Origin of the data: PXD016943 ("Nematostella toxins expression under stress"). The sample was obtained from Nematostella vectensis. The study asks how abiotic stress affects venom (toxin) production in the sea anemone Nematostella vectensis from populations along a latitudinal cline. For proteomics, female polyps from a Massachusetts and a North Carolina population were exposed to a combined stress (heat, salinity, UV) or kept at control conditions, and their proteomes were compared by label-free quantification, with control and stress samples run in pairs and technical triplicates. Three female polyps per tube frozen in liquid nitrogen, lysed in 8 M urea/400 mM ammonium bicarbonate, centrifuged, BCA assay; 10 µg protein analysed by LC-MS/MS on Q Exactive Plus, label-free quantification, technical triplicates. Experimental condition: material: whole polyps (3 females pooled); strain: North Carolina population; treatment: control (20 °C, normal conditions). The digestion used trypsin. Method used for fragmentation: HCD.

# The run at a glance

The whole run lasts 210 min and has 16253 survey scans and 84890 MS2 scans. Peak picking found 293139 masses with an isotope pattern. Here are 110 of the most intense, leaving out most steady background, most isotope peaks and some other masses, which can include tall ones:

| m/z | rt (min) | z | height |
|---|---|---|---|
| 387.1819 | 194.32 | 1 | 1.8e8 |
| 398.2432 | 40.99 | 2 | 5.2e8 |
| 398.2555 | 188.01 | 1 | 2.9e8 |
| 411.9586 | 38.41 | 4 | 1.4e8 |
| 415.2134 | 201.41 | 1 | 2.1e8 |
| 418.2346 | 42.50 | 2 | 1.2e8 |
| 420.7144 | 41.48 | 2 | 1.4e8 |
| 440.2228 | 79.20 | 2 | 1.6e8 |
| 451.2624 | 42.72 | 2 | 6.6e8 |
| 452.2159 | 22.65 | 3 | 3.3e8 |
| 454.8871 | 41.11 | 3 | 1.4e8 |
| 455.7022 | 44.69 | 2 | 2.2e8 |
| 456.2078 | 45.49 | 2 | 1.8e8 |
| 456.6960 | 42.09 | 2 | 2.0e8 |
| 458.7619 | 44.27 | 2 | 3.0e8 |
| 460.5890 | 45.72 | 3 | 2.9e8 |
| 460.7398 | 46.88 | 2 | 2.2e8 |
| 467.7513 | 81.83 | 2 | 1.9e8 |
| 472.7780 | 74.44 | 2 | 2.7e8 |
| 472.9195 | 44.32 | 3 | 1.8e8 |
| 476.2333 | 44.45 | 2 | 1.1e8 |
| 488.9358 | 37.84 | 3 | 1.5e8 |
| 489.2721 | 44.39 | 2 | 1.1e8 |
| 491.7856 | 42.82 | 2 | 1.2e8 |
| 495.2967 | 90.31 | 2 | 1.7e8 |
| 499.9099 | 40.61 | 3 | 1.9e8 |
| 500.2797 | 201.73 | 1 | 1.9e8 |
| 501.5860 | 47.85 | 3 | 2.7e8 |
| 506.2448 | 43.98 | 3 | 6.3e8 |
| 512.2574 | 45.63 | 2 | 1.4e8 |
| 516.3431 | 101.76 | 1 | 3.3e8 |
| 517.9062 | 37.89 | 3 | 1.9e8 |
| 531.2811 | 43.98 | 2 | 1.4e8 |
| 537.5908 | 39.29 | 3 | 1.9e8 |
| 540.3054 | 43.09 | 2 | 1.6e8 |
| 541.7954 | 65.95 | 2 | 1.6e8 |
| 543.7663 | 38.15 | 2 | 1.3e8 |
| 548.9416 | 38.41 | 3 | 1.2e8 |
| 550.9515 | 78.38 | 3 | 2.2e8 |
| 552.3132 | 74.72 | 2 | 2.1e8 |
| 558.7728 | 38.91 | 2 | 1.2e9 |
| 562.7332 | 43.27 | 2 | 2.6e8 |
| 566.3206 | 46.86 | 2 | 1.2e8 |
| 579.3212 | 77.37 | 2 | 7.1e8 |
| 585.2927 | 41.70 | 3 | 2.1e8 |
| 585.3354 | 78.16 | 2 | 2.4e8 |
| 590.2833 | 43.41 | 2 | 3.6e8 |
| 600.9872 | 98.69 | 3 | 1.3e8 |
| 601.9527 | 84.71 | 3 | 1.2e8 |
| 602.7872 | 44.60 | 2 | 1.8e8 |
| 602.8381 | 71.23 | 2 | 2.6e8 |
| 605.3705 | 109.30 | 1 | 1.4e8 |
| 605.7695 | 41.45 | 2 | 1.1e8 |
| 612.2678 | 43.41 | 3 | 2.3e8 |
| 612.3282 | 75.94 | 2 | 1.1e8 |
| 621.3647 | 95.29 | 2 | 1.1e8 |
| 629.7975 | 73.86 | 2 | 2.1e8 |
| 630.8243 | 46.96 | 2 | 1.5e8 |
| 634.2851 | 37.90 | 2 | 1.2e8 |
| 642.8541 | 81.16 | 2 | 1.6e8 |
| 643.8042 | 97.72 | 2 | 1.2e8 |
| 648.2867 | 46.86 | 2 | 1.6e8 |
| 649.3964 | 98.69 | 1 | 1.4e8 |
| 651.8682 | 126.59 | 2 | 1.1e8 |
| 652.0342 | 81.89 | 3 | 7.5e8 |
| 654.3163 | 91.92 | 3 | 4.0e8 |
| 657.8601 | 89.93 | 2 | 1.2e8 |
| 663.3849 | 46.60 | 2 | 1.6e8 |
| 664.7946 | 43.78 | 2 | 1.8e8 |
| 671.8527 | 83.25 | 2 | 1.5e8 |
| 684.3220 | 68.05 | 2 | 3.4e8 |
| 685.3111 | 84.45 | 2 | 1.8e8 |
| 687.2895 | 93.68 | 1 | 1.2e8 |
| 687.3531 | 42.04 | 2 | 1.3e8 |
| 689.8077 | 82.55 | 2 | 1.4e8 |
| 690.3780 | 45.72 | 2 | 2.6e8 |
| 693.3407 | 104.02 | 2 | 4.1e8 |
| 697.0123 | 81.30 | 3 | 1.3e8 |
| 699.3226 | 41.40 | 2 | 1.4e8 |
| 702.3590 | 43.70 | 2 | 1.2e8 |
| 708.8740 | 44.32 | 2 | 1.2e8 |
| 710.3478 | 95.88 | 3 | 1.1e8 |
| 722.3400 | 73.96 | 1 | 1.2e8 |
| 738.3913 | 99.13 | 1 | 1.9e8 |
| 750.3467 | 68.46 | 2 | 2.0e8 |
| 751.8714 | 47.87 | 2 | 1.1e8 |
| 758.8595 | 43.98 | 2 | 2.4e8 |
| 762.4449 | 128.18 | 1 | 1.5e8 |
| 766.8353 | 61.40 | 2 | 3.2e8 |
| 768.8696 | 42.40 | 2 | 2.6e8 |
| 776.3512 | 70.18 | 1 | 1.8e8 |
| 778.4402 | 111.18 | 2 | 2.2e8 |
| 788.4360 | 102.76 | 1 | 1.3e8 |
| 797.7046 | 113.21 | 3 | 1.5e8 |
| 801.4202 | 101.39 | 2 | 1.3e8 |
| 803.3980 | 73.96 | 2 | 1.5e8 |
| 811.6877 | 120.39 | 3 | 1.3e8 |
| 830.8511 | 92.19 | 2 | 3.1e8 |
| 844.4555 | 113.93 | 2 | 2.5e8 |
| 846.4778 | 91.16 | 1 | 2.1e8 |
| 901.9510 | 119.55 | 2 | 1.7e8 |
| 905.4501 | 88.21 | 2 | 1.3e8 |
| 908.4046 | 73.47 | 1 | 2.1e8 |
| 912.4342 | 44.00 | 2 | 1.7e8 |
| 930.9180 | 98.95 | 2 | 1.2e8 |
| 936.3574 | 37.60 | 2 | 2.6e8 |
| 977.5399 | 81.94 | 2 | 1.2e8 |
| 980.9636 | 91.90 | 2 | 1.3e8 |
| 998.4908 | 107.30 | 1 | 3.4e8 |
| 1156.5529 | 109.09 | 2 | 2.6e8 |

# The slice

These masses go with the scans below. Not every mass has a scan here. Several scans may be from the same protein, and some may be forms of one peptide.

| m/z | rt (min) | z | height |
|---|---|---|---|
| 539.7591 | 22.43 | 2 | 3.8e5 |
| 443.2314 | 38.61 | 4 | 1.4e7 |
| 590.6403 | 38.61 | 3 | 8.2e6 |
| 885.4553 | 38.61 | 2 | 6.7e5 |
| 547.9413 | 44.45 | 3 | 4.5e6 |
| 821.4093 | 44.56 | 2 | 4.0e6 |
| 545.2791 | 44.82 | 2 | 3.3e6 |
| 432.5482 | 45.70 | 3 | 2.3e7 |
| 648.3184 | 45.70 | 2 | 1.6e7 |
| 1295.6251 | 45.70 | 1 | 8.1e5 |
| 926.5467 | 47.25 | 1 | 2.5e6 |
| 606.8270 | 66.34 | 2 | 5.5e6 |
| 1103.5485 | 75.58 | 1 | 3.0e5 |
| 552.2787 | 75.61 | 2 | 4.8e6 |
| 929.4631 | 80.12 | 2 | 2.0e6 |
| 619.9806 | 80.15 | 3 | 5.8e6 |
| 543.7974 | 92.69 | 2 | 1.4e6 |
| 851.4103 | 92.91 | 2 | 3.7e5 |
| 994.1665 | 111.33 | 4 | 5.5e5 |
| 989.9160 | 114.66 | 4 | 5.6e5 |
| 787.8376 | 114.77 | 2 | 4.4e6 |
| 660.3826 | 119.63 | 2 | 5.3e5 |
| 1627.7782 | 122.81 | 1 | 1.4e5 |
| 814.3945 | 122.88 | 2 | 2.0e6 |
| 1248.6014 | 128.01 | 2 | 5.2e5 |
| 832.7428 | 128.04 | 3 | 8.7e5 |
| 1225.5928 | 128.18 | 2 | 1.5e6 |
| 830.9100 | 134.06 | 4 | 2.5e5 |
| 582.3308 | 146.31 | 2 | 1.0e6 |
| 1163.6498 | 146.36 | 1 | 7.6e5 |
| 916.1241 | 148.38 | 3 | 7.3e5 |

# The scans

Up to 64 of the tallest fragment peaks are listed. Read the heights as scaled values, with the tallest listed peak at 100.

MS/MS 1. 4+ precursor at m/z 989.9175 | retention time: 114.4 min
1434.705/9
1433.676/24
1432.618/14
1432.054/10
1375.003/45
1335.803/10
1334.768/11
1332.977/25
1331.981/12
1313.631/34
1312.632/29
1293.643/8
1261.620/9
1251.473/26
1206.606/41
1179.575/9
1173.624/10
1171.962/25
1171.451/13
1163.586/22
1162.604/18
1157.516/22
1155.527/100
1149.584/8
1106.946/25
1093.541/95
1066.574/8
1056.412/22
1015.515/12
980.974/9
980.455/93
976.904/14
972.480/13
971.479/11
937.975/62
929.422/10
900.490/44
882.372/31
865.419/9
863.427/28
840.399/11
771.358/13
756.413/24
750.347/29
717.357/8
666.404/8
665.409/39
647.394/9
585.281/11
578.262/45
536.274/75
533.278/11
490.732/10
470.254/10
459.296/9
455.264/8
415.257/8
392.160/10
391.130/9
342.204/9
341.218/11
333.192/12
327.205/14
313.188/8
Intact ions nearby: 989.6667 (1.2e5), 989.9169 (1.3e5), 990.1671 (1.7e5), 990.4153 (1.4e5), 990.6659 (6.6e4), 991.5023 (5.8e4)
Possible peptides:
1. VMPHISAEDLLSC[+57.0215]C[+57.0215]ETC[+57.0215]GMGC[+57.0215]NGGYPESAWDHWK at M+2 [0.99]
Source protein: Peptidase C1A papain C-terminal domain-containing protein (NEMVEDRAFT_v1g191860, A7SNX0)
Fragment annotation: 333.192 y2, 342.204 int. DLL, 391.130 int. C[+57.0215]ET, 392.160 int. NGGY, 470.254 y3, 490.732 b9++, 578.262 y9++, 585.281 y4, 771.358 y5, 865.419 b8, 882.372 y15++, 929.422 y7, 980.455 b9, 1056.412 y18++, 1093.541 b10, 1106.946 y19++, 1155.527 y9, 1171.451 y20++, 1171.962 y20++ M+1, 1206.606 b11, 1251.473 y21++, 1293.643 b12, 1375.003 y23++, 1432.618 y12

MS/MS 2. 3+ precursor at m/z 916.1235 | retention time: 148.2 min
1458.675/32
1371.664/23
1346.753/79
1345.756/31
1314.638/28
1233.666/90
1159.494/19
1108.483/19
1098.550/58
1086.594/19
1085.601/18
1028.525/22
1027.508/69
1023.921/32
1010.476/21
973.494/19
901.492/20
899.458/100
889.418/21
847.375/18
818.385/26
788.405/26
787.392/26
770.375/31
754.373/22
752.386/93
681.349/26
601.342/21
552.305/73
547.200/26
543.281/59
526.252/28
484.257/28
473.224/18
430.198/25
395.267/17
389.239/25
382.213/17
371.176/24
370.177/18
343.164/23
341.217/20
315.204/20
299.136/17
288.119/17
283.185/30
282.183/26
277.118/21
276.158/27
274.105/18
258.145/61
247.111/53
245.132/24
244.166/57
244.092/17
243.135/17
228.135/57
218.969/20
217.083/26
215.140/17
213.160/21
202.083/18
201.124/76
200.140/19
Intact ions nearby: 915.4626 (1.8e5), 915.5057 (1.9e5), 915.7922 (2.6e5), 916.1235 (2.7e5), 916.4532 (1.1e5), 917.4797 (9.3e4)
Possible peptides:
1. LSDNLLMLVTGESGDTAQFAEYIEK at M+2 [0.99]
Source protein: Proteasome subunit beta (NEMVEDRAFT_v1g193516, A7STW4)
Fragment annotation: 200.140 int. NL-CO, 201.124 b2, 213.160 int. LV, 215.140 int. IE-CO, 217.083 int. ES, 228.135 int. NL, 243.135 int. IE, 245.132 int. LM, 258.145 y2-H2O, 274.105 int. GES, 276.158 y2, 288.119 int. TGE, 341.217 int. NLL, 343.164 int. DNL, 389.239 y3, 430.198 b4, 526.252 b5-NH3, 543.281 b5, 552.305 y4, 681.349 y5, 752.386 y6, 770.375 b7-NH3, 787.392 b7, 899.458 y7, 1010.476 y8-NH3, 1027.508 y8, 1098.550 y9, 1314.638 y11, 1371.664 y12, 1458.675 y13

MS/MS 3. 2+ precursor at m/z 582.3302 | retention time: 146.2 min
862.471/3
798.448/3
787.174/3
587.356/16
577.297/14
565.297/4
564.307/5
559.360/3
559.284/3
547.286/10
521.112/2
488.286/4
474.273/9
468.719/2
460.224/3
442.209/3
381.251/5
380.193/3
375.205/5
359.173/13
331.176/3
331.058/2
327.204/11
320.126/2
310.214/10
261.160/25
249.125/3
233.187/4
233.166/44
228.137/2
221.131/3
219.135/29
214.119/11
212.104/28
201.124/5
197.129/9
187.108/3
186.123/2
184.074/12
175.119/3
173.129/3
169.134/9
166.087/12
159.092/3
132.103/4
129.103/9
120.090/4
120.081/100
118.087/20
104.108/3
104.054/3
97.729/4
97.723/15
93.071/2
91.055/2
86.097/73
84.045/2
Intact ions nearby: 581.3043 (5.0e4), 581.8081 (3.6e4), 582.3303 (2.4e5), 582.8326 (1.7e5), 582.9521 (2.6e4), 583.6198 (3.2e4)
Possible peptides:
1. FIVNLPNFTV [0.99]
Source protein: Proteasome subunit beta (NEMVEDRAFT_v1g193516, A7STW4)
Fragment annotation: 86.097 imm. L/I, 118.087 y1, 120.081 imm. F, 186.123 int. VN-CO, 201.124 y2-H2O, 212.104 int. PN, 214.119 int. VN, 219.135 y2, 221.131 int. FT-CO, 228.137 int. NL, 233.166 a2, 249.125 int. FT, 261.160 b2, 327.204 int. IVN, 359.173 int. PNF, 474.273 b4, 559.284 y5-H2O, 559.360 a5, 577.297 y5, 587.356 b5, 798.448 b7

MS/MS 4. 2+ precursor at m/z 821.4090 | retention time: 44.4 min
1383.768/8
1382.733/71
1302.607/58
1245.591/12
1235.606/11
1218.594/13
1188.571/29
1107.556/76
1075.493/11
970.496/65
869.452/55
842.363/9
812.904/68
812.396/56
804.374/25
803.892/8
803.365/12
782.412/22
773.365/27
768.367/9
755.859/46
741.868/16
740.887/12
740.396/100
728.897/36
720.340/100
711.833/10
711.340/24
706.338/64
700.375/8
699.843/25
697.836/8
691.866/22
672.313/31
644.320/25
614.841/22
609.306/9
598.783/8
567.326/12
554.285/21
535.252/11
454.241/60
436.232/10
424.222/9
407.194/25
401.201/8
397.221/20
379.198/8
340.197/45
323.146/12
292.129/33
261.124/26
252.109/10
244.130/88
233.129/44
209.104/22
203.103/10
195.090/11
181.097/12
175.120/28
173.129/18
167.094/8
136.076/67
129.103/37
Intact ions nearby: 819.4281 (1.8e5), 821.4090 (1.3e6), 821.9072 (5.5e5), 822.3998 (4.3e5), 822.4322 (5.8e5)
Possible peptides:
1. SGVYQHTSGSALGGHAI [0.99]
Source protein: Peptidase C1A papain C-terminal domain-containing protein (NEMVEDRAFT_v1g191860, A7SNX0)
Fragment annotation: 136.076 imm. Y, 167.094 int. GH-CO, 195.090 int. GH, 209.104 int. HA, 244.130 b3, 252.109 int. GGH, 292.129 int. YQ, 323.146 int. GGHA, 340.197 y3, 379.198 a4, 397.221 y4, 407.194 b4, 454.241 y5, 535.252 b5, 554.285 y12++, 567.326 y6, 609.306 y13-H2O++, 644.320 a6, 672.313 b6, 699.843 y14++, 711.340 b15-H2O++, 711.833 b15-NH3++, 720.340 b15++, 755.859 b16++, 773.365 b7, 782.412 y9, 812.396 prec-H2O++, 812.904 prec-H2O++ M+1, 869.452 y10, 970.496 y11, 1075.493 b11, 1107.556 y12, 1188.571 b12, 1218.594 y13-NH3, 1235.606 y13, 1245.591 b13, 1302.607 b14

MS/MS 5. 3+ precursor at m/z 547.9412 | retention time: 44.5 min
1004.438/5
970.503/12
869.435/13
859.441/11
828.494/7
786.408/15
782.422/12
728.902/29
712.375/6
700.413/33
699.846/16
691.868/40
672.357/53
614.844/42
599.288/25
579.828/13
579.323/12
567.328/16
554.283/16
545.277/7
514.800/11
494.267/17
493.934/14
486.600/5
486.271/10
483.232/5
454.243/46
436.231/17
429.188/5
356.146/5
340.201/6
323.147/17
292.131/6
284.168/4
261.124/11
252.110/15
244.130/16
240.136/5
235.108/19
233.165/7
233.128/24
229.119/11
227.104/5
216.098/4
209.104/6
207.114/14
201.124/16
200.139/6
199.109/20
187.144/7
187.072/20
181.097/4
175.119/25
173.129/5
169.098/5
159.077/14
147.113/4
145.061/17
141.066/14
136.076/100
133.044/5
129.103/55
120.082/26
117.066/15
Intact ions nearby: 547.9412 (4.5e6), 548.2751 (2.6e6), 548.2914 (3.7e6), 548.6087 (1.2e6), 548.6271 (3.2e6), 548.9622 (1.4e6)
The same neutral mass as scan 4, in a different charge state and at about the same time. Shared peaks include that scan's b3, y3, y5, y6, y9, y11, y12++ and y14++.
Possible peptides:
1. SGVYQHTSGSALGGHAI [0.99]
Source protein: Peptidase C1A papain C-terminal domain-containing protein (NEMVEDRAFT_v1g191860, A7SNX0)
Fragment annotation: 117.066 a2, 136.076 imm. Y, 145.061 b2, 216.098 int. GSA, 244.130 b3, 252.110 int. GGH, 284.168 y6++, 323.147 int. GGHA, 340.201 y3, 429.188 int. YQH, 454.243 y5, 545.277 y12-H2O++, 554.283 y12++, 567.328 y6, 699.846 y14++, 782.422 y9, 970.503 y11, 1004.438 b10

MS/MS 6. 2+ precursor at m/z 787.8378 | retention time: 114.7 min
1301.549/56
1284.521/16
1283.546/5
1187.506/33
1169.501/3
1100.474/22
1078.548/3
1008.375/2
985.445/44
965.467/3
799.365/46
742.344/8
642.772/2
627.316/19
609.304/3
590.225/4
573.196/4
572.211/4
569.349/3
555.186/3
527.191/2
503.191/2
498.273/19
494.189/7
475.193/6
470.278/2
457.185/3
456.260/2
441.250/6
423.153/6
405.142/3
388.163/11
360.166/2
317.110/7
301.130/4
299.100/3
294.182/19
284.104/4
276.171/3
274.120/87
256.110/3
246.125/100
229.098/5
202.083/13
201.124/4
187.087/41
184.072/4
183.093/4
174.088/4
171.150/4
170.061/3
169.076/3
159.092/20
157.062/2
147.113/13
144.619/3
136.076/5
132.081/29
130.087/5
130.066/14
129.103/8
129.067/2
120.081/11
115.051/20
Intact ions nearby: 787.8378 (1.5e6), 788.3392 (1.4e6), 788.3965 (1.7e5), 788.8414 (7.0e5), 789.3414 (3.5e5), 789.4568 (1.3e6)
Possible peptides:
1. SWNSDWGDEGFFK [0.99]
Source protein: Peptidase C1A papain C-terminal domain-containing protein (NEMVEDRAFT_v1g191860, A7SNX0)
Fragment annotation: 120.081 imm. F, 129.103 y1-H2O, 130.087 y1-NH3, 147.113 y1, 159.092 imm. W, 174.088 int. NS-CO, 184.072 int. NS-H2O, 202.083 int. NS, 246.125 a2, 256.110 b2-H2O, 274.120 b2, 276.171 y2-H2O, 294.182 y2, 299.100 int. NSD-H2O, 301.130 int. WN, 317.110 int. NSD, 360.166 a3, 388.163 b3, 441.250 y3, 457.185 b4-H2O, 475.193 b4, 498.273 y4, 503.191 int. WNSD, 572.211 b5-H2O, 573.196 b5-NH3, 590.225 b5, 609.304 y5-H2O, 627.316 y5, 742.344 y6, 799.365 y7, 985.445 y8, 1100.474 y9, 1169.501 y10-H2O, 1187.506 y10, 1283.546 y11-H2O, 1284.521 y11-NH3, 1301.549 y11

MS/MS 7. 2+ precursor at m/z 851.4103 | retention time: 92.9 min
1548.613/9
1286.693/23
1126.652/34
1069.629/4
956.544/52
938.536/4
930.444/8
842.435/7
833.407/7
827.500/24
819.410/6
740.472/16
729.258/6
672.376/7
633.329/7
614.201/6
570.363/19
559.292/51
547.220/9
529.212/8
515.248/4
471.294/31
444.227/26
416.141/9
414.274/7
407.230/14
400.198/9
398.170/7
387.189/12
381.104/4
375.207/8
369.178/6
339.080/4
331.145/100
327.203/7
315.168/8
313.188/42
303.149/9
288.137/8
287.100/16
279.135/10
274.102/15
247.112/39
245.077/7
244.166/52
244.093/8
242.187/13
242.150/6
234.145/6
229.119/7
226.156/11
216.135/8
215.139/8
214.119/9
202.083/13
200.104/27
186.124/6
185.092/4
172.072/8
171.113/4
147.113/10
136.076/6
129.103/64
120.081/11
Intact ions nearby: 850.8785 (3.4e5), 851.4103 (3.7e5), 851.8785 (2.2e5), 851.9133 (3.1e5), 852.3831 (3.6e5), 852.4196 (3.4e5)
Possible peptides:
1. GNDEC[+57.0215]GIESGIVGGLPK [0.90]
Source protein: Peptidase C1A papain C-terminal domain-containing protein (NEMVEDRAFT_v1g191860, A7SNX0)
Fragment annotation: 129.103 y1-H2O, 147.113 y1, 172.072 b2, 214.119 int. VGG, 226.156 y2-H2O, 244.166 y2, 287.100 b3, 327.203 int. GIVG, 331.145 int. C[+57.0215]GI, 387.189 int. GIES, 414.274 y4, 416.141 b4, 471.294 y5, 570.363 y6, 729.258 b7-NH3, 740.472 y8, 827.500 y9, 938.536 y10-H2O, 956.544 y10, 1069.629 y11, 1126.652 y12, 1286.693 y13

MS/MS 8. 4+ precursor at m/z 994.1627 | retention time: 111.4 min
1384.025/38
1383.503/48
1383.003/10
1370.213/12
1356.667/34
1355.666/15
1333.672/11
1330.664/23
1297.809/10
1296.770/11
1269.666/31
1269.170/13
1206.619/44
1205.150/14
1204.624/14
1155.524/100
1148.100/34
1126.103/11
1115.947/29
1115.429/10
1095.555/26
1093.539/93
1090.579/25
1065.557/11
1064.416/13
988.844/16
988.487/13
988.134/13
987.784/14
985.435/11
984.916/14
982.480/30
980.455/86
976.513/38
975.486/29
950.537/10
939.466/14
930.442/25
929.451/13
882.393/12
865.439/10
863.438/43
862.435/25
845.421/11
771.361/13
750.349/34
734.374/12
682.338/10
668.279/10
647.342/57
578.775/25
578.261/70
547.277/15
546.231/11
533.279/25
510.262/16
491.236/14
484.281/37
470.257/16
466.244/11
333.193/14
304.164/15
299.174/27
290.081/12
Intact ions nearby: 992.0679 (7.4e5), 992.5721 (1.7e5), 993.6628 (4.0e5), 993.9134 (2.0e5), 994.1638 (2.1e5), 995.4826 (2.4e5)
Possible peptides:
1. VMPHISAEDLLSC[+57.0215]C[+57.0215]ETC[+57.0215]GM[+15.9949]GC[+57.0215]N[+0.9840]GGYPESAWDHWK at M+2 [0.80]
2. VMPHISAEDLLSC[+57.0215]C[+57.0215]ETC[+57.0215]GM[+15.9949]GC[+57.0215]NGGYPESAWDHWK at M+3 [0.05]
The extra dalton could be deamidation or an isotope peak.
Source protein: Peptidase C1A papain C-terminal domain-containing protein (NEMVEDRAFT_v1g191860, A7SNX0)
Fragment annotation, taking the likeliest candidate: 333.193 y2, 470.257 y3, 547.277 b10++, 578.261 y9++, 647.342 b6-H2O, 771.361 y5, 865.439 b8, 980.455 b9, 1093.539 b10, 1115.429 y19++, 1155.524 y9, 1206.619 b11, 1383.503 y23++

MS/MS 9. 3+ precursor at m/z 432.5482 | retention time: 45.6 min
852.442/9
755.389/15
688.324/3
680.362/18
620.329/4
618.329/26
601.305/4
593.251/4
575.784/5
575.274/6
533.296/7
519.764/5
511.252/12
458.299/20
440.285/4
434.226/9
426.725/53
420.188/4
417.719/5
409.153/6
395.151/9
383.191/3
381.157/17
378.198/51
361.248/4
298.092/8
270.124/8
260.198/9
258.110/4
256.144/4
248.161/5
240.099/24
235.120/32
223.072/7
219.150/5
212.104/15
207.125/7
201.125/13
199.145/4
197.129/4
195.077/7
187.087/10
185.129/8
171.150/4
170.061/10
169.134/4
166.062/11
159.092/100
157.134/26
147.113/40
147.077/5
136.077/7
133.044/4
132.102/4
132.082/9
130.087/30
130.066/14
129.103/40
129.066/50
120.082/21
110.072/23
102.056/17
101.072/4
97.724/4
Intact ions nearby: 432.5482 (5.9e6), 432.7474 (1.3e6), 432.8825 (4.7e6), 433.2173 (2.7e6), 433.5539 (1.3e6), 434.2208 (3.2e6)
Possible peptides:
1. EQWPHC[+57.0215]PTIK [0.99]
Source protein: Peptidase C1A papain C-terminal domain-containing protein (NEMVEDRAFT_v1g191860, A7SNX0)
Fragment annotation: 101.072 imm. Q, 102.056 a1, 110.072 imm. H, 129.103 y1-H2O, 130.087 y1-NH3, 133.044 imm. C(cam), 147.113 y1, 159.092 imm. W, 207.125 int. PH-CO, 235.120 int. PH, 240.099 b2-H2O, 258.110 b2, 260.198 y2, 361.248 y3, 378.198 y6++, 395.151 int. PHC[+57.0215], 417.719 y7-H2O++, 426.725 y7++, 440.285 y4-H2O, 458.299 y4, 511.252 y8-NH3++, 519.764 y8++, 593.251 int. PHC[+57.0215]PT, 601.305 y5-NH3, 618.329 y5, 755.389 y6, 852.442 y7

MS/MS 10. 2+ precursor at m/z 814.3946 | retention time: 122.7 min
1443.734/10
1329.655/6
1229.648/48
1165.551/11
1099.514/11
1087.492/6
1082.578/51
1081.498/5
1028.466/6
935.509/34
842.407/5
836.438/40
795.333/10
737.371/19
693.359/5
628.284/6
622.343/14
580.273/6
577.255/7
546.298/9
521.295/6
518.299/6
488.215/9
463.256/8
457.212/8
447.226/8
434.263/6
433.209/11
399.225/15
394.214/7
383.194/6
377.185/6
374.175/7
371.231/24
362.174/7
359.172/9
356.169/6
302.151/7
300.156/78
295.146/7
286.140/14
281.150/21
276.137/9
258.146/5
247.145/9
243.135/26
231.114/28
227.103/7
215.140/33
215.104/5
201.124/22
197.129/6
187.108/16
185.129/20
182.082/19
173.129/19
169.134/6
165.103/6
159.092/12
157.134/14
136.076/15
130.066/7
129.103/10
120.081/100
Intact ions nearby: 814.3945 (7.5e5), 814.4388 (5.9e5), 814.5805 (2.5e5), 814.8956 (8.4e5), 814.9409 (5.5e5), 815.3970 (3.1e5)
Possible peptides:
1. EIMTNGPVEGAFTVY [0.99]
Source protein: Peptidase C1A papain C-terminal domain-containing protein (NEMVEDRAFT_v1g191860, A7SNX0)
Fragment annotation: 120.081 imm. F, 136.076 imm. Y, 182.082 y1, 215.140 a2, 243.135 b2, 276.137 int. GAF, 281.150 y2, 286.140 int. VEG, 356.169 b3-H2O, 374.175 b3, 377.185 int. GAFT, 383.194 int. GPVE, 457.212 b4-H2O, 628.284 b6-H2O, 842.407 b8, 1028.466 b10, 1081.498 b11-H2O, 1099.514 b11

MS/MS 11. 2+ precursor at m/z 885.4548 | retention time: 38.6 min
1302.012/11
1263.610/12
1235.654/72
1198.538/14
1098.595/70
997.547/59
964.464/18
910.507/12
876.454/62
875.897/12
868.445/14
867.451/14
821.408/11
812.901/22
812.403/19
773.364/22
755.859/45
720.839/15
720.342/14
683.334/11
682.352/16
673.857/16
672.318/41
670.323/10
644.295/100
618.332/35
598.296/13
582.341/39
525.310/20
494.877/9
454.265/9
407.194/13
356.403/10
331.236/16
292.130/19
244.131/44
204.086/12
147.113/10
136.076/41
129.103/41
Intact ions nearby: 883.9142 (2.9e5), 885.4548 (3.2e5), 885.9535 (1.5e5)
Compared with scan 4, this peptide measures about 128.09 Da heavier. The peaks in common include scan 4's b3, b4, b6, b7, b15++ and b16++. Shifted by that mass: that scan's y4 to 525.310 (y5 here), y5 to 582.341 (y6 here), y9 to 910.507 (y10 here), y10 to 997.547 (y11 here), y11 to 1098.595 (y12 here).
Possible peptides:
1. SGVYQHTSGSALGGHAIK [0.99]
Source protein: Peptidase C1A papain C-terminal domain-containing protein (NEMVEDRAFT_v1g191860, A7SNX0)
Fragment annotation: 129.103 y1-H2O, 136.076 imm. Y, 147.113 y1, 244.131 b3, 292.130 int. YQ, 331.236 y3, 407.194 b4, 525.310 y5, 582.341 y6, 618.332 y13++, 672.318 b6, 673.857 y14-NH3++, 682.352 y14++, 720.342 b15++, 720.839 b15++ M+1, 755.859 b16++, 773.364 b7, 812.403 b17++, 812.901 b17++ M+1, 876.454 prec-H2O++, 910.507 y10, 997.547 y11, 1098.595 y12, 1235.654 y13

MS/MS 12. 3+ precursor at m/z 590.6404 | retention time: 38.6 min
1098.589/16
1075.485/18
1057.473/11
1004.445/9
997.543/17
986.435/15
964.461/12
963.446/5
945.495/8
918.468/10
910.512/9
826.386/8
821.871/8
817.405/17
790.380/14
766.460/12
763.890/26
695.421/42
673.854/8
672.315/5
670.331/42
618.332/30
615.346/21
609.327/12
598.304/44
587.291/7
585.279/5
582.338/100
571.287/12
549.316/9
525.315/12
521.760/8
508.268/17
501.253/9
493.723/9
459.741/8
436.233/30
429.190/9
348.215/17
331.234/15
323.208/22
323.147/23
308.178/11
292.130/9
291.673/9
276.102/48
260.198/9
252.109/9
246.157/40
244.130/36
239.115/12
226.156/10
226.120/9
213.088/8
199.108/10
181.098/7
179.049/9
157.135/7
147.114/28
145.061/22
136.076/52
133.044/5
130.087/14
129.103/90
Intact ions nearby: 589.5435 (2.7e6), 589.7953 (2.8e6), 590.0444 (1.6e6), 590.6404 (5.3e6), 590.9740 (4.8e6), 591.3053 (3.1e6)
The same neutral mass as scan 11, in a different charge state and at about the same time. Shared peaks include scan 11's y1, y3, y5, y6, y10, y11, y12 and y13++.
Possible peptides:
1. SGVYQHTSGSALGGHAIK [0.99]
Source protein: Peptidase C1A papain C-terminal domain-containing protein (NEMVEDRAFT_v1g191860, A7SNX0)
Fragment annotation: 129.103 y1-H2O, 130.087 y1-NH3, 136.076 imm. Y, 145.061 b2, 147.114 y1, 226.120 b3-H2O, 239.115 int. HT, 244.130 b3, 252.109 int. GGH, 260.198 y2, 291.673 y6++, 292.130 int. YQ, 323.147 int. GGHA, 331.234 y3, 348.215 y7++, 429.190 int. YQH, 493.723 b10-H2O++, 525.315 y5, 582.338 y6, 609.327 y13-H2O++, 618.332 y13++, 672.315 b6, 673.854 y14-NH3++, 695.421 y7, 763.890 y15++, 766.460 y8, 910.512 y10, 986.435 b10-H2O, 997.543 y11, 1004.445 b10, 1057.473 b11-H2O, 1075.485 b11, 1098.589 y12

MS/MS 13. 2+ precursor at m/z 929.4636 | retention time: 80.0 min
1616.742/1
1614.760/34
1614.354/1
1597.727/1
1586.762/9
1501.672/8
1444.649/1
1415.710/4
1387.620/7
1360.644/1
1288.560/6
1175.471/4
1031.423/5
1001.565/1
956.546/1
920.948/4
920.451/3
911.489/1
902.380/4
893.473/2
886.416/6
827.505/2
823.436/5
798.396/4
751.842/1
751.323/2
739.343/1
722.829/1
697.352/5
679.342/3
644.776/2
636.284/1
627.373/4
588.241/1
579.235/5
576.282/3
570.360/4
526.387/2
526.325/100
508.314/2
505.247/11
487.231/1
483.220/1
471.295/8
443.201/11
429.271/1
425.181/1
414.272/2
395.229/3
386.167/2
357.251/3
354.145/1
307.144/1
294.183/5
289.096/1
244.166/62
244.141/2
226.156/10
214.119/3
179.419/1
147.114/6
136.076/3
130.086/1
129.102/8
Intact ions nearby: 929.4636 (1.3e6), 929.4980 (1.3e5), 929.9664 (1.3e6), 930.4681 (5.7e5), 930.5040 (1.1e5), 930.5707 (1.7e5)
Compared with scan 7, this peptide measures about 156.11 Da heavier. Recurring here: scan 7's y1, y2, y4, y5, y6, y9 and y10. Shifted by that mass: scan 7's b3 to 443.201 (b4 here).
Possible peptides:
1. RGNDEC[+57.0215]GIESGIVGGLPK [0.99]
Source protein: Peptidase C1A papain C-terminal domain-containing protein (NEMVEDRAFT_v1g191860, A7SNX0)
Fragment annotation: 129.102 y1-H2O, 130.086 y1-NH3, 147.114 y1, 214.119 int. VGG, 226.156 y2-H2O, 244.166 y2, 357.251 y3, 414.272 y4, 443.201 b4, 471.295 y5, 570.360 y6, 579.235 b11-H2O++, 588.241 b11++, 722.829 b14++, 827.505 y9, 902.380 b8, 920.451 prec-H2O++, 920.948 prec-NH3++, 956.546 y10, 1031.423 b9, 1175.471 b11, 1288.560 b12, 1387.620 b13, 1415.710 y14, 1444.649 b14, 1501.672 b15, 1586.762 a16, 1597.727 b16-NH3, 1614.760 b16

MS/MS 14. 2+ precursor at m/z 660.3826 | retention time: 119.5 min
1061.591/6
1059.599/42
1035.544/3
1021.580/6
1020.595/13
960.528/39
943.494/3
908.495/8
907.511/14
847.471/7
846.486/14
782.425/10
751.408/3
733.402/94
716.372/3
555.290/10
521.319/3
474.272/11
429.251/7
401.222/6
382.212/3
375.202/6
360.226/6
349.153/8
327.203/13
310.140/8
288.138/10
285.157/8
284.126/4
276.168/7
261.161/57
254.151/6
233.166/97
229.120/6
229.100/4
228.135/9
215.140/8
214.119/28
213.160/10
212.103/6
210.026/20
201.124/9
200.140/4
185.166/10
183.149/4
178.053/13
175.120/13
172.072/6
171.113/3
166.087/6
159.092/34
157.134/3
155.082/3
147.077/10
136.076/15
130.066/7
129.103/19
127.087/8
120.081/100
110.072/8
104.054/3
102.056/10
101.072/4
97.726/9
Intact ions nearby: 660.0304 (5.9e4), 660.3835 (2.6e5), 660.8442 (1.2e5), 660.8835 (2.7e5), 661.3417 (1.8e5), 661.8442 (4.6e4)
Relative to scan 3, the neutral mass is about 156.10 Da heavier. The peaks in common include that scan's b2 and b4. Moved by the same mass: scan 3's y5 to 733.402 (y6 here).
Possible peptides:
1. FIVNLPNFTVR [0.99]
Source protein: Proteasome subunit beta (NEMVEDRAFT_v1g193516, A7STW4)
Fragment annotation: 120.081 imm. F, 175.120 y1, 185.166 int. IV-CO, 200.140 int. NL-CO, 201.124 int. TV, 212.103 int. PN, 213.160 int. IV, 214.119 int. VN, 228.135 int. NL, 233.166 a2, 261.161 b2, 327.203 int. IVN, 360.226 b3, 474.272 b4, 716.372 y6-NH3, 733.402 y6, 846.486 y7, 943.494 y8-NH3, 960.528 y8, 1059.599 y9

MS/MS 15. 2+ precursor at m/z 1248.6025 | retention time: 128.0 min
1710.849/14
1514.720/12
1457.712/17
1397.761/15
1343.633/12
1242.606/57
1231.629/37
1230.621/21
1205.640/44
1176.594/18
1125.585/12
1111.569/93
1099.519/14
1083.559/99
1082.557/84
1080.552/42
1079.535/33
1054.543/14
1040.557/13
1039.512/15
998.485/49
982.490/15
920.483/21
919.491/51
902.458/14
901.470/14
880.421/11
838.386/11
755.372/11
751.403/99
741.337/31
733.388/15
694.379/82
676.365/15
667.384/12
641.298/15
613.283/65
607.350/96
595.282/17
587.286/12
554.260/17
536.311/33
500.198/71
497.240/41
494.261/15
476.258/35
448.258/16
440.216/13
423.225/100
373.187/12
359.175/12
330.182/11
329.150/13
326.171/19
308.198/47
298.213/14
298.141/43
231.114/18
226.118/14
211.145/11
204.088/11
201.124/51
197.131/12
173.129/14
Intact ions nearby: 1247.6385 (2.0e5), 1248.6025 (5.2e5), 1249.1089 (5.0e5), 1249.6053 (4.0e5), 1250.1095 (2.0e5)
Compared with scan 10, the neutral mass is about 868.42 Da heavier. Shifted by that mass: scan 10's b2 to 1111.569 (b10 here), b3 to 1242.606 (b11 here), b8 to 1710.849 (b16 here).
Possible peptides:
1. SDPAEIQKEIMTNGPVEGAFTVY [0.90]
Source protein: Peptidase C1A papain C-terminal domain-containing protein (NEMVEDRAFT_v1g191860, A7SNX0)
Fragment annotation: 298.141 int. PAE, 326.171 int. PVE, 500.198 b5, 595.282 b6-H2O, 613.283 b6, 741.337 b7, 982.490 y9, 998.485 b9, 1039.512 y10, 1099.519 b21-H2O++, 1111.569 b10, 1242.606 b11, 1343.633 b12, 1457.712 b13, 1514.720 b14, 1710.849 b16

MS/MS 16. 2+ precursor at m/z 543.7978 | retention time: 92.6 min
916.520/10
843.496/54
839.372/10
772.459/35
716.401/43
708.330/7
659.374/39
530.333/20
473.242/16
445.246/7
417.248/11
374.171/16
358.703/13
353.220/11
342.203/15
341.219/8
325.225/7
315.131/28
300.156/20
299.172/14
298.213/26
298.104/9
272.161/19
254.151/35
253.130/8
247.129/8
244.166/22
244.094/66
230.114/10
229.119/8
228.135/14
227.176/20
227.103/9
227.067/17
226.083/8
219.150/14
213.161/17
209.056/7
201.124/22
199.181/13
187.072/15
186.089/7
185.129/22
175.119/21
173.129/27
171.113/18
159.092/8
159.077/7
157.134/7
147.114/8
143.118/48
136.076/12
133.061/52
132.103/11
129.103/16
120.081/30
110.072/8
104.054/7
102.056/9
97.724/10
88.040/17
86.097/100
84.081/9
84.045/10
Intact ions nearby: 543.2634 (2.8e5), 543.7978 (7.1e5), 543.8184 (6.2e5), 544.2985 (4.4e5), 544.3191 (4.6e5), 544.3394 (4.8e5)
Possible peptides:
1. DQALELLER [0.99]
Source protein: Proteasome subunit beta (NEMVEDRAFT_v1g193516, A7STW4)
Fragment annotation: 84.045 imm. E-H2O, 86.097 imm. L/I, 88.040 a1, 102.056 imm. E, 175.119 y1, 226.083 b2-H2O, 227.067 b2-NH3, 244.094 b2, 298.104 b3-NH3, 315.131 b3, 417.248 y3, 530.333 y4, 659.374 y5, 772.459 y6, 843.496 y7

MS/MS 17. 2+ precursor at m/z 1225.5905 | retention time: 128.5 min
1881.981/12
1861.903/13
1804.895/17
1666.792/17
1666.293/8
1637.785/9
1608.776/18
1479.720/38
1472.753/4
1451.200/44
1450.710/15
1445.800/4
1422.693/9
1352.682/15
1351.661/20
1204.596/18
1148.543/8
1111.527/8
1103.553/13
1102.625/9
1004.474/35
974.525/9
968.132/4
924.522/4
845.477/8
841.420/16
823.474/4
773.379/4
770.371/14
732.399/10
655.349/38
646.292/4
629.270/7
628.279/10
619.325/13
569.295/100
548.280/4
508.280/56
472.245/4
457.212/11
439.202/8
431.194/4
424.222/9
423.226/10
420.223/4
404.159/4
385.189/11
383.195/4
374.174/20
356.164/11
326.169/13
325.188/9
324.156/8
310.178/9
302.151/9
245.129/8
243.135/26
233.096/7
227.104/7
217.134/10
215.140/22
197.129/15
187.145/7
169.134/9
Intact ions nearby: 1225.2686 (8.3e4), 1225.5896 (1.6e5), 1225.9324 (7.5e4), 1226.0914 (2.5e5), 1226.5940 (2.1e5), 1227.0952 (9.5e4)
Relative to scan 10, this peptide measures about 822.39 Da heavier. Shared peaks include scan 10's b2 and b3. Moved by the same mass: scan 10's y1 to 1004.474 (y8 here), y2 to 1103.553 (y9 here).
Possible peptides:
1. EIMTNGPVEGAFTVYADFPTYK [0.99]
Source protein: Peptidase C1A papain C-terminal domain-containing protein (NEMVEDRAFT_v1g191860, A7SNX0)
Fragment annotation: 169.134 int. PV-CO, 197.129 int. PV, 215.140 a2, 217.134 int. FP-CO, 233.096 int. MT, 243.135 b2, 245.129 int. FP, 310.178 y2, 356.164 b3-H2O, 374.174 b3, 383.195 int. GPVE, 404.159 int. MTNG, 431.194 int. ADFP, 457.212 b4-H2O, 508.280 y4, 628.279 b6-H2O, 629.270 b6-NH3, 646.292 b6, 655.349 y5, 770.371 y6, 841.420 y7, 1004.474 y8, 1103.553 y9, 1204.596 y10, 1351.661 y11, 1422.693 y12, 1479.720 y13, 1608.776 y14, 1804.895 y16, 1861.903 y17

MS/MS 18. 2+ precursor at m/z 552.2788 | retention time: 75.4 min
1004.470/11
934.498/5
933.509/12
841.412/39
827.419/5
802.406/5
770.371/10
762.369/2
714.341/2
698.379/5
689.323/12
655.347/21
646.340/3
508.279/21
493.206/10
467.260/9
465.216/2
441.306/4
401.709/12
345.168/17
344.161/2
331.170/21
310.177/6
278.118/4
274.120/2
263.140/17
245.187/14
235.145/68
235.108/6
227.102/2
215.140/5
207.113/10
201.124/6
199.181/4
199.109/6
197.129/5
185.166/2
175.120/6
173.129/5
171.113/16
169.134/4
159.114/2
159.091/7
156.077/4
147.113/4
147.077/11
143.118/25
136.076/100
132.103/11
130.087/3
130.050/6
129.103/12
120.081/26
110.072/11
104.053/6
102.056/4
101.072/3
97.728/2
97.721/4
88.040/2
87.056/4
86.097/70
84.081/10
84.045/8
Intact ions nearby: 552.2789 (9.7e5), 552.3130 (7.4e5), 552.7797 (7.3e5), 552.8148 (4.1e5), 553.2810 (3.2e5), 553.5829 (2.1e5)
Relative to scan 17, this peptide measures about 1346.62 Da lighter. Shared peaks include scan 17's y2, y4, y5, y6, y7 and y8.
Possible peptides:
1. VYADFPTYK [0.99]
Source protein: Peptidase C1A papain C-terminal domain-containing protein (NEMVEDRAFT_v1g191860, A7SNX0)
Fragment annotation: 84.081 imm. K-NH3, 88.040 imm. D, 120.081 imm. F, 129.103 y1-H2O, 130.087 y1-NH3, 136.076 imm. Y, 147.113 y1, 171.113 int. PT-CO, 199.109 int. PT, 207.113 int. YA-CO, 235.108 int. YA, 235.145 a2, 263.140 b2, 310.177 y2, 508.279 y4, 655.347 y5, 770.371 y6, 841.412 y7, 1004.470 y8

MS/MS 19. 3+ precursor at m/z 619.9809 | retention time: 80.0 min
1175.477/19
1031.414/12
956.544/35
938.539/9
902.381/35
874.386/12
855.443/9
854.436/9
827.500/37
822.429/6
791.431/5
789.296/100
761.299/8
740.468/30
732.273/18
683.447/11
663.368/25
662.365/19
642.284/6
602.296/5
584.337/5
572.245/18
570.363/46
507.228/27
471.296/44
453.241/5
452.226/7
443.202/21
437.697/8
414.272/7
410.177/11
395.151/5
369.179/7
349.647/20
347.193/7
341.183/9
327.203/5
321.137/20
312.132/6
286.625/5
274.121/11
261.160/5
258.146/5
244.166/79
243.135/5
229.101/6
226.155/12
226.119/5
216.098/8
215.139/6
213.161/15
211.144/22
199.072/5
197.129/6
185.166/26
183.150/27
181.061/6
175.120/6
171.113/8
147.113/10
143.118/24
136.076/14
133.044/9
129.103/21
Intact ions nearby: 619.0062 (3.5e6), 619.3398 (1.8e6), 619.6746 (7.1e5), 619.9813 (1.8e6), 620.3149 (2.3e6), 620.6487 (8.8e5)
The same neutral mass as scan 13, in a different charge state and at about the same time. The peaks in common include scan 13's b11, y1, y2, y4, y5, y6, y9 and y10.
Possible peptides:
1. RGNDEC[+57.0215]GIESGIVGGLPK [0.99]
Source protein: Peptidase C1A papain C-terminal domain-containing protein (NEMVEDRAFT_v1g191860, A7SNX0)
Fragment annotation: 129.103 y1-H2O, 133.044 imm. C(cam), 143.118 int. GI-CO, 147.113 y1, 171.113 int. GI, 183.150 int. LP-CO, 185.166 int. IV-CO, 211.144 int. LP, 213.161 int. IV, 215.139 int. IE-CO, 226.155 y2-H2O, 243.135 int. IE, 244.166 y2, 258.146 int. SGI, 286.625 b5++, 327.203 int. GIVG, 395.151 b7++, 414.272 y4, 443.202 b4, 471.296 y5, 570.363 y6, 572.245 b5, 683.447 y7, 732.273 b6, 740.468 y8, 761.299 a7, 789.296 b7, 827.500 y9, 874.386 a8, 902.381 b8, 938.539 y10-H2O, 956.544 y10, 1031.414 b9, 1175.477 b11

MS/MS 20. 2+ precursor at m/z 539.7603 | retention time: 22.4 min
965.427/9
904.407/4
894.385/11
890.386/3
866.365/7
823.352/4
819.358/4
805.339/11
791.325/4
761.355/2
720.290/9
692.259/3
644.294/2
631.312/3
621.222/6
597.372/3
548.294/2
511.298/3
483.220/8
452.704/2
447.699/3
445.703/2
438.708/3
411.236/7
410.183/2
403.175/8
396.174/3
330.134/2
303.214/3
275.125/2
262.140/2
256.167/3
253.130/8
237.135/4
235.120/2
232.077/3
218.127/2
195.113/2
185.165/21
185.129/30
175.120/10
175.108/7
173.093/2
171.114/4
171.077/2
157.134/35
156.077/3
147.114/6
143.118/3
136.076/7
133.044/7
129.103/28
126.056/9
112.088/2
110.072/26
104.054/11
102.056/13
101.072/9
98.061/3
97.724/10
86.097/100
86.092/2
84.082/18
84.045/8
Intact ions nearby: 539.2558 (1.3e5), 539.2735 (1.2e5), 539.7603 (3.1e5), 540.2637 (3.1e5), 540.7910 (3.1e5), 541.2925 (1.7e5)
Possible peptides:
1. IAAC[+57.0215]DHHVVG [0.99]
Source protein: Peptidase C1A papain C-terminal domain-containing protein (NEMVEDRAFT_v1g191860, A7SNX0)
Fragment annotation: 86.097 imm. L/I, 110.072 imm. H, 133.044 imm. C(cam), 157.134 a2, 175.108 y2, 185.129 b2, 232.077 int. AC[+57.0215], 237.135 int. HV, 256.167 b3, 275.125 int. HH, 403.175 b7++, 411.236 y4, 447.699 y8++, 452.704 b8++, 483.220 y9++, 548.294 y5, 805.339 b7, 823.352 y7, 894.385 y8, 904.407 b8, 965.427 y9

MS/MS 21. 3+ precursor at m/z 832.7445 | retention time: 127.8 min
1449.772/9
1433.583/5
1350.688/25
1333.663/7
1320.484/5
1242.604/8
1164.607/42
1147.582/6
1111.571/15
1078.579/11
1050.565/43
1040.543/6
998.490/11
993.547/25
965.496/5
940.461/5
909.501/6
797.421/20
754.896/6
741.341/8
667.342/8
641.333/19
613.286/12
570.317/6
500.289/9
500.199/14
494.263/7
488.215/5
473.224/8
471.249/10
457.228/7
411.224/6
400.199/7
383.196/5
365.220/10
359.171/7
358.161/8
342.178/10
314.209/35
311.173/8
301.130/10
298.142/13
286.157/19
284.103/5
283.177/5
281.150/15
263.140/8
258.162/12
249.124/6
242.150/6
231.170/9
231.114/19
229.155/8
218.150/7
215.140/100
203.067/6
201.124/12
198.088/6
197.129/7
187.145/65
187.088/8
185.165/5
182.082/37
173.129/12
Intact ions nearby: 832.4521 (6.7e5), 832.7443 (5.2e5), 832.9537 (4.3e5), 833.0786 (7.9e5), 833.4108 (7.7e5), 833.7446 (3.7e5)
The same neutral mass as scan 15, at another charge and at about the same time. Recurring here: scan 15's b5, b6, b7, b9, b10 and b11.
Possible peptides:
1. SDPAEIQKEIMTNGPVEGAFTVY [0.90]
Source protein: Peptidase C1A papain C-terminal domain-containing protein (NEMVEDRAFT_v1g191860, A7SNX0)
Fragment annotation: 182.082 y1, 203.067 b2, 263.140 y2-H2O, 281.150 y2, 500.199 b5, 613.286 b6, 741.341 b7, 998.490 b9, 1111.571 b10, 1147.582 y21++, 1242.604 b11

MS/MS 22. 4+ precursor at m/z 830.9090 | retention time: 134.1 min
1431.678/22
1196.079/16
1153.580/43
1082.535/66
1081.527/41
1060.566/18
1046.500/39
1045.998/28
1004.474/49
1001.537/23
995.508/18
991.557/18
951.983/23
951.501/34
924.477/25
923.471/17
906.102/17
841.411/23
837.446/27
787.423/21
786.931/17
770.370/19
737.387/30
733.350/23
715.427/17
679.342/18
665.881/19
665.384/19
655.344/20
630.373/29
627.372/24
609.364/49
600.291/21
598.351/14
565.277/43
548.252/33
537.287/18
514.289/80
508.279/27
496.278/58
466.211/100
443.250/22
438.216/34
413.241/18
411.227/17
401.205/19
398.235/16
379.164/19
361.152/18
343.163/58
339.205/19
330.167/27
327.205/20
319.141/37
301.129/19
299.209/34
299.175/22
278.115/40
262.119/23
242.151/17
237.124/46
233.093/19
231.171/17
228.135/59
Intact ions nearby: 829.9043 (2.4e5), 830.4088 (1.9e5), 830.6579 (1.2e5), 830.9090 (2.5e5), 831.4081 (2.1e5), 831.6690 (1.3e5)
Possible peptides:
1. SDPAEIQKEIMTNGPVEGAFTVYADFPTYK at M+2 [0.40]
2. SDPAEIQKEIMTN[+0.9840]GPVEGAFTVYADFPTYK at M+1 [0.20]
3. another sequence or form [0.40]
The extra dalton could be deamidation or an isotope peak.
Source protein: Peptidase C1A papain C-terminal domain-containing protein (NEMVEDRAFT_v1g191860, A7SNX0), if the peptide is right
Fragment annotation, taking the likeliest candidate: 411.227 y3, 508.279 y4, 655.344 y5, 770.370 y6, 841.411 y7, 1004.474 y8

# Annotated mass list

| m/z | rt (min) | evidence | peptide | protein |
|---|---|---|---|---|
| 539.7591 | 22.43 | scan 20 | IAAC[+57.0215]DHHVVG | Peptidase C1A papain C-terminal domain-containing protein (A7SNX0) |
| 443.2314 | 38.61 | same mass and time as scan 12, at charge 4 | SGVYQHTSGSALGGHAIK | Peptidase C1A papain C-terminal domain-containing protein (A7SNX0) |
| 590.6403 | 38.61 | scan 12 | SGVYQHTSGSALGGHAIK | Peptidase C1A papain C-terminal domain-containing protein (A7SNX0) |
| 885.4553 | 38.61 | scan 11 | SGVYQHTSGSALGGHAIK | Peptidase C1A papain C-terminal domain-containing protein (A7SNX0) |
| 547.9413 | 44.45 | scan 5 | SGVYQHTSGSALGGHAI | Peptidase C1A papain C-terminal domain-containing protein (A7SNX0) |
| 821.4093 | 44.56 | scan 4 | SGVYQHTSGSALGGHAI | Peptidase C1A papain C-terminal domain-containing protein (A7SNX0) |
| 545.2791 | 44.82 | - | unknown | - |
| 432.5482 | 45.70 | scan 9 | EQWPHC[+57.0215]PTIK | Peptidase C1A papain C-terminal domain-containing protein (A7SNX0) |
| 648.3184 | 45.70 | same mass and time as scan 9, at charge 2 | EQWPHC[+57.0215]PTIK | Peptidase C1A papain C-terminal domain-containing protein (A7SNX0) |
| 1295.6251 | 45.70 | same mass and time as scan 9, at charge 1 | EQWPHC[+57.0215]PTIK | Peptidase C1A papain C-terminal domain-containing protein (A7SNX0) |
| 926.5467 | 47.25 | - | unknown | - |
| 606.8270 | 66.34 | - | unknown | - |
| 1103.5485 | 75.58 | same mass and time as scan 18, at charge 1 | VYADFPTYK | Peptidase C1A papain C-terminal domain-containing protein (A7SNX0) |
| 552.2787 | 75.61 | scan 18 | VYADFPTYK | Peptidase C1A papain C-terminal domain-containing protein (A7SNX0) |
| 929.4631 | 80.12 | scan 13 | RGNDEC[+57.0215]GIESGIVGGLPK | Peptidase C1A papain C-terminal domain-containing protein (A7SNX0) |
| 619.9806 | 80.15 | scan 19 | RGNDEC[+57.0215]GIESGIVGGLPK | Peptidase C1A papain C-terminal domain-containing protein (A7SNX0) |
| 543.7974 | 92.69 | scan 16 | DQALELLER | Proteasome subunit beta (A7STW4) |
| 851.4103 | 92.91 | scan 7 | GNDEC[+57.0215]GIESGIVGGLPK | Peptidase C1A papain C-terminal domain-containing protein (A7SNX0) |
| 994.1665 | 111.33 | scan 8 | VMPHISAEDLLSC[+57.0215]C[+57.0215]ETC[+57.0215]GM[+15.9949]GC[+57.0215]N[+0.9840]GGYPESAWDHWK at M+2 (uncertain) | Peptidase C1A papain C-terminal domain-containing protein (A7SNX0) |
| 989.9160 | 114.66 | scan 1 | VMPHISAEDLLSC[+57.0215]C[+57.0215]ETC[+57.0215]GMGC[+57.0215]NGGYPESAWDHWK at M+2 | Peptidase C1A papain C-terminal domain-containing protein (A7SNX0) |
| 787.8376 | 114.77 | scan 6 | SWNSDWGDEGFFK | Peptidase C1A papain C-terminal domain-containing protein (A7SNX0) |
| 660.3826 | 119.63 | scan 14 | FIVNLPNFTVR | Proteasome subunit beta (A7STW4) |
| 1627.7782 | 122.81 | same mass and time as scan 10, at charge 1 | EIMTNGPVEGAFTVY | Peptidase C1A papain C-terminal domain-containing protein (A7SNX0) |
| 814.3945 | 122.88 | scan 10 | EIMTNGPVEGAFTVY | Peptidase C1A papain C-terminal domain-containing protein (A7SNX0) |
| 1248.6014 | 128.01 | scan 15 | SDPAEIQKEIMTNGPVEGAFTVY | Peptidase C1A papain C-terminal domain-containing protein (A7SNX0) |
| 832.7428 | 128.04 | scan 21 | SDPAEIQKEIMTNGPVEGAFTVY | Peptidase C1A papain C-terminal domain-containing protein (A7SNX0) |
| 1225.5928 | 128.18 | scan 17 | EIMTNGPVEGAFTVYADFPTYK | Peptidase C1A papain C-terminal domain-containing protein (A7SNX0) |
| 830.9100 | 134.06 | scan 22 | SDPAEIQKEIMTNGPVEGAFTVYADFPTYK at M+2 (only a guess) | Peptidase C1A papain C-terminal domain-containing protein (A7SNX0), if the peptide is right |
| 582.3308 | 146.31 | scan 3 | FIVNLPNFTV | Proteasome subunit beta (A7STW4) |
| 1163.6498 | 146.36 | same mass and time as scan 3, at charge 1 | FIVNLPNFTV | Proteasome subunit beta (A7STW4) |
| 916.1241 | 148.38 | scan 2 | LSDNLLMLVTGESGDTAQFAEYIEK at M+2 | Proteasome subunit beta (A7STW4) |

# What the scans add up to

- Scans 1, 4, 5, 6, 7, 8, 9, 10, 11, 12, 13, 15, 17, 18, 19, 20 and 21: 12 peptides of Peptidase C1A papain C-terminal domain-containing protein (NEMVEDRAFT_v1g191860, A7SNX0). These scans cover residues 12-21, 53-86, 107-116, 157-204, 222-234 and 237-254 of its 259 residues. Scan 22 may belong here too.
- Scans 2, 3, 14 and 16: 4 peptides of Proteasome subunit beta (NEMVEDRAFT_v1g193516, A7STW4). These scans cover residues 38-62, 154-162 and 171-181 of its 197 residues.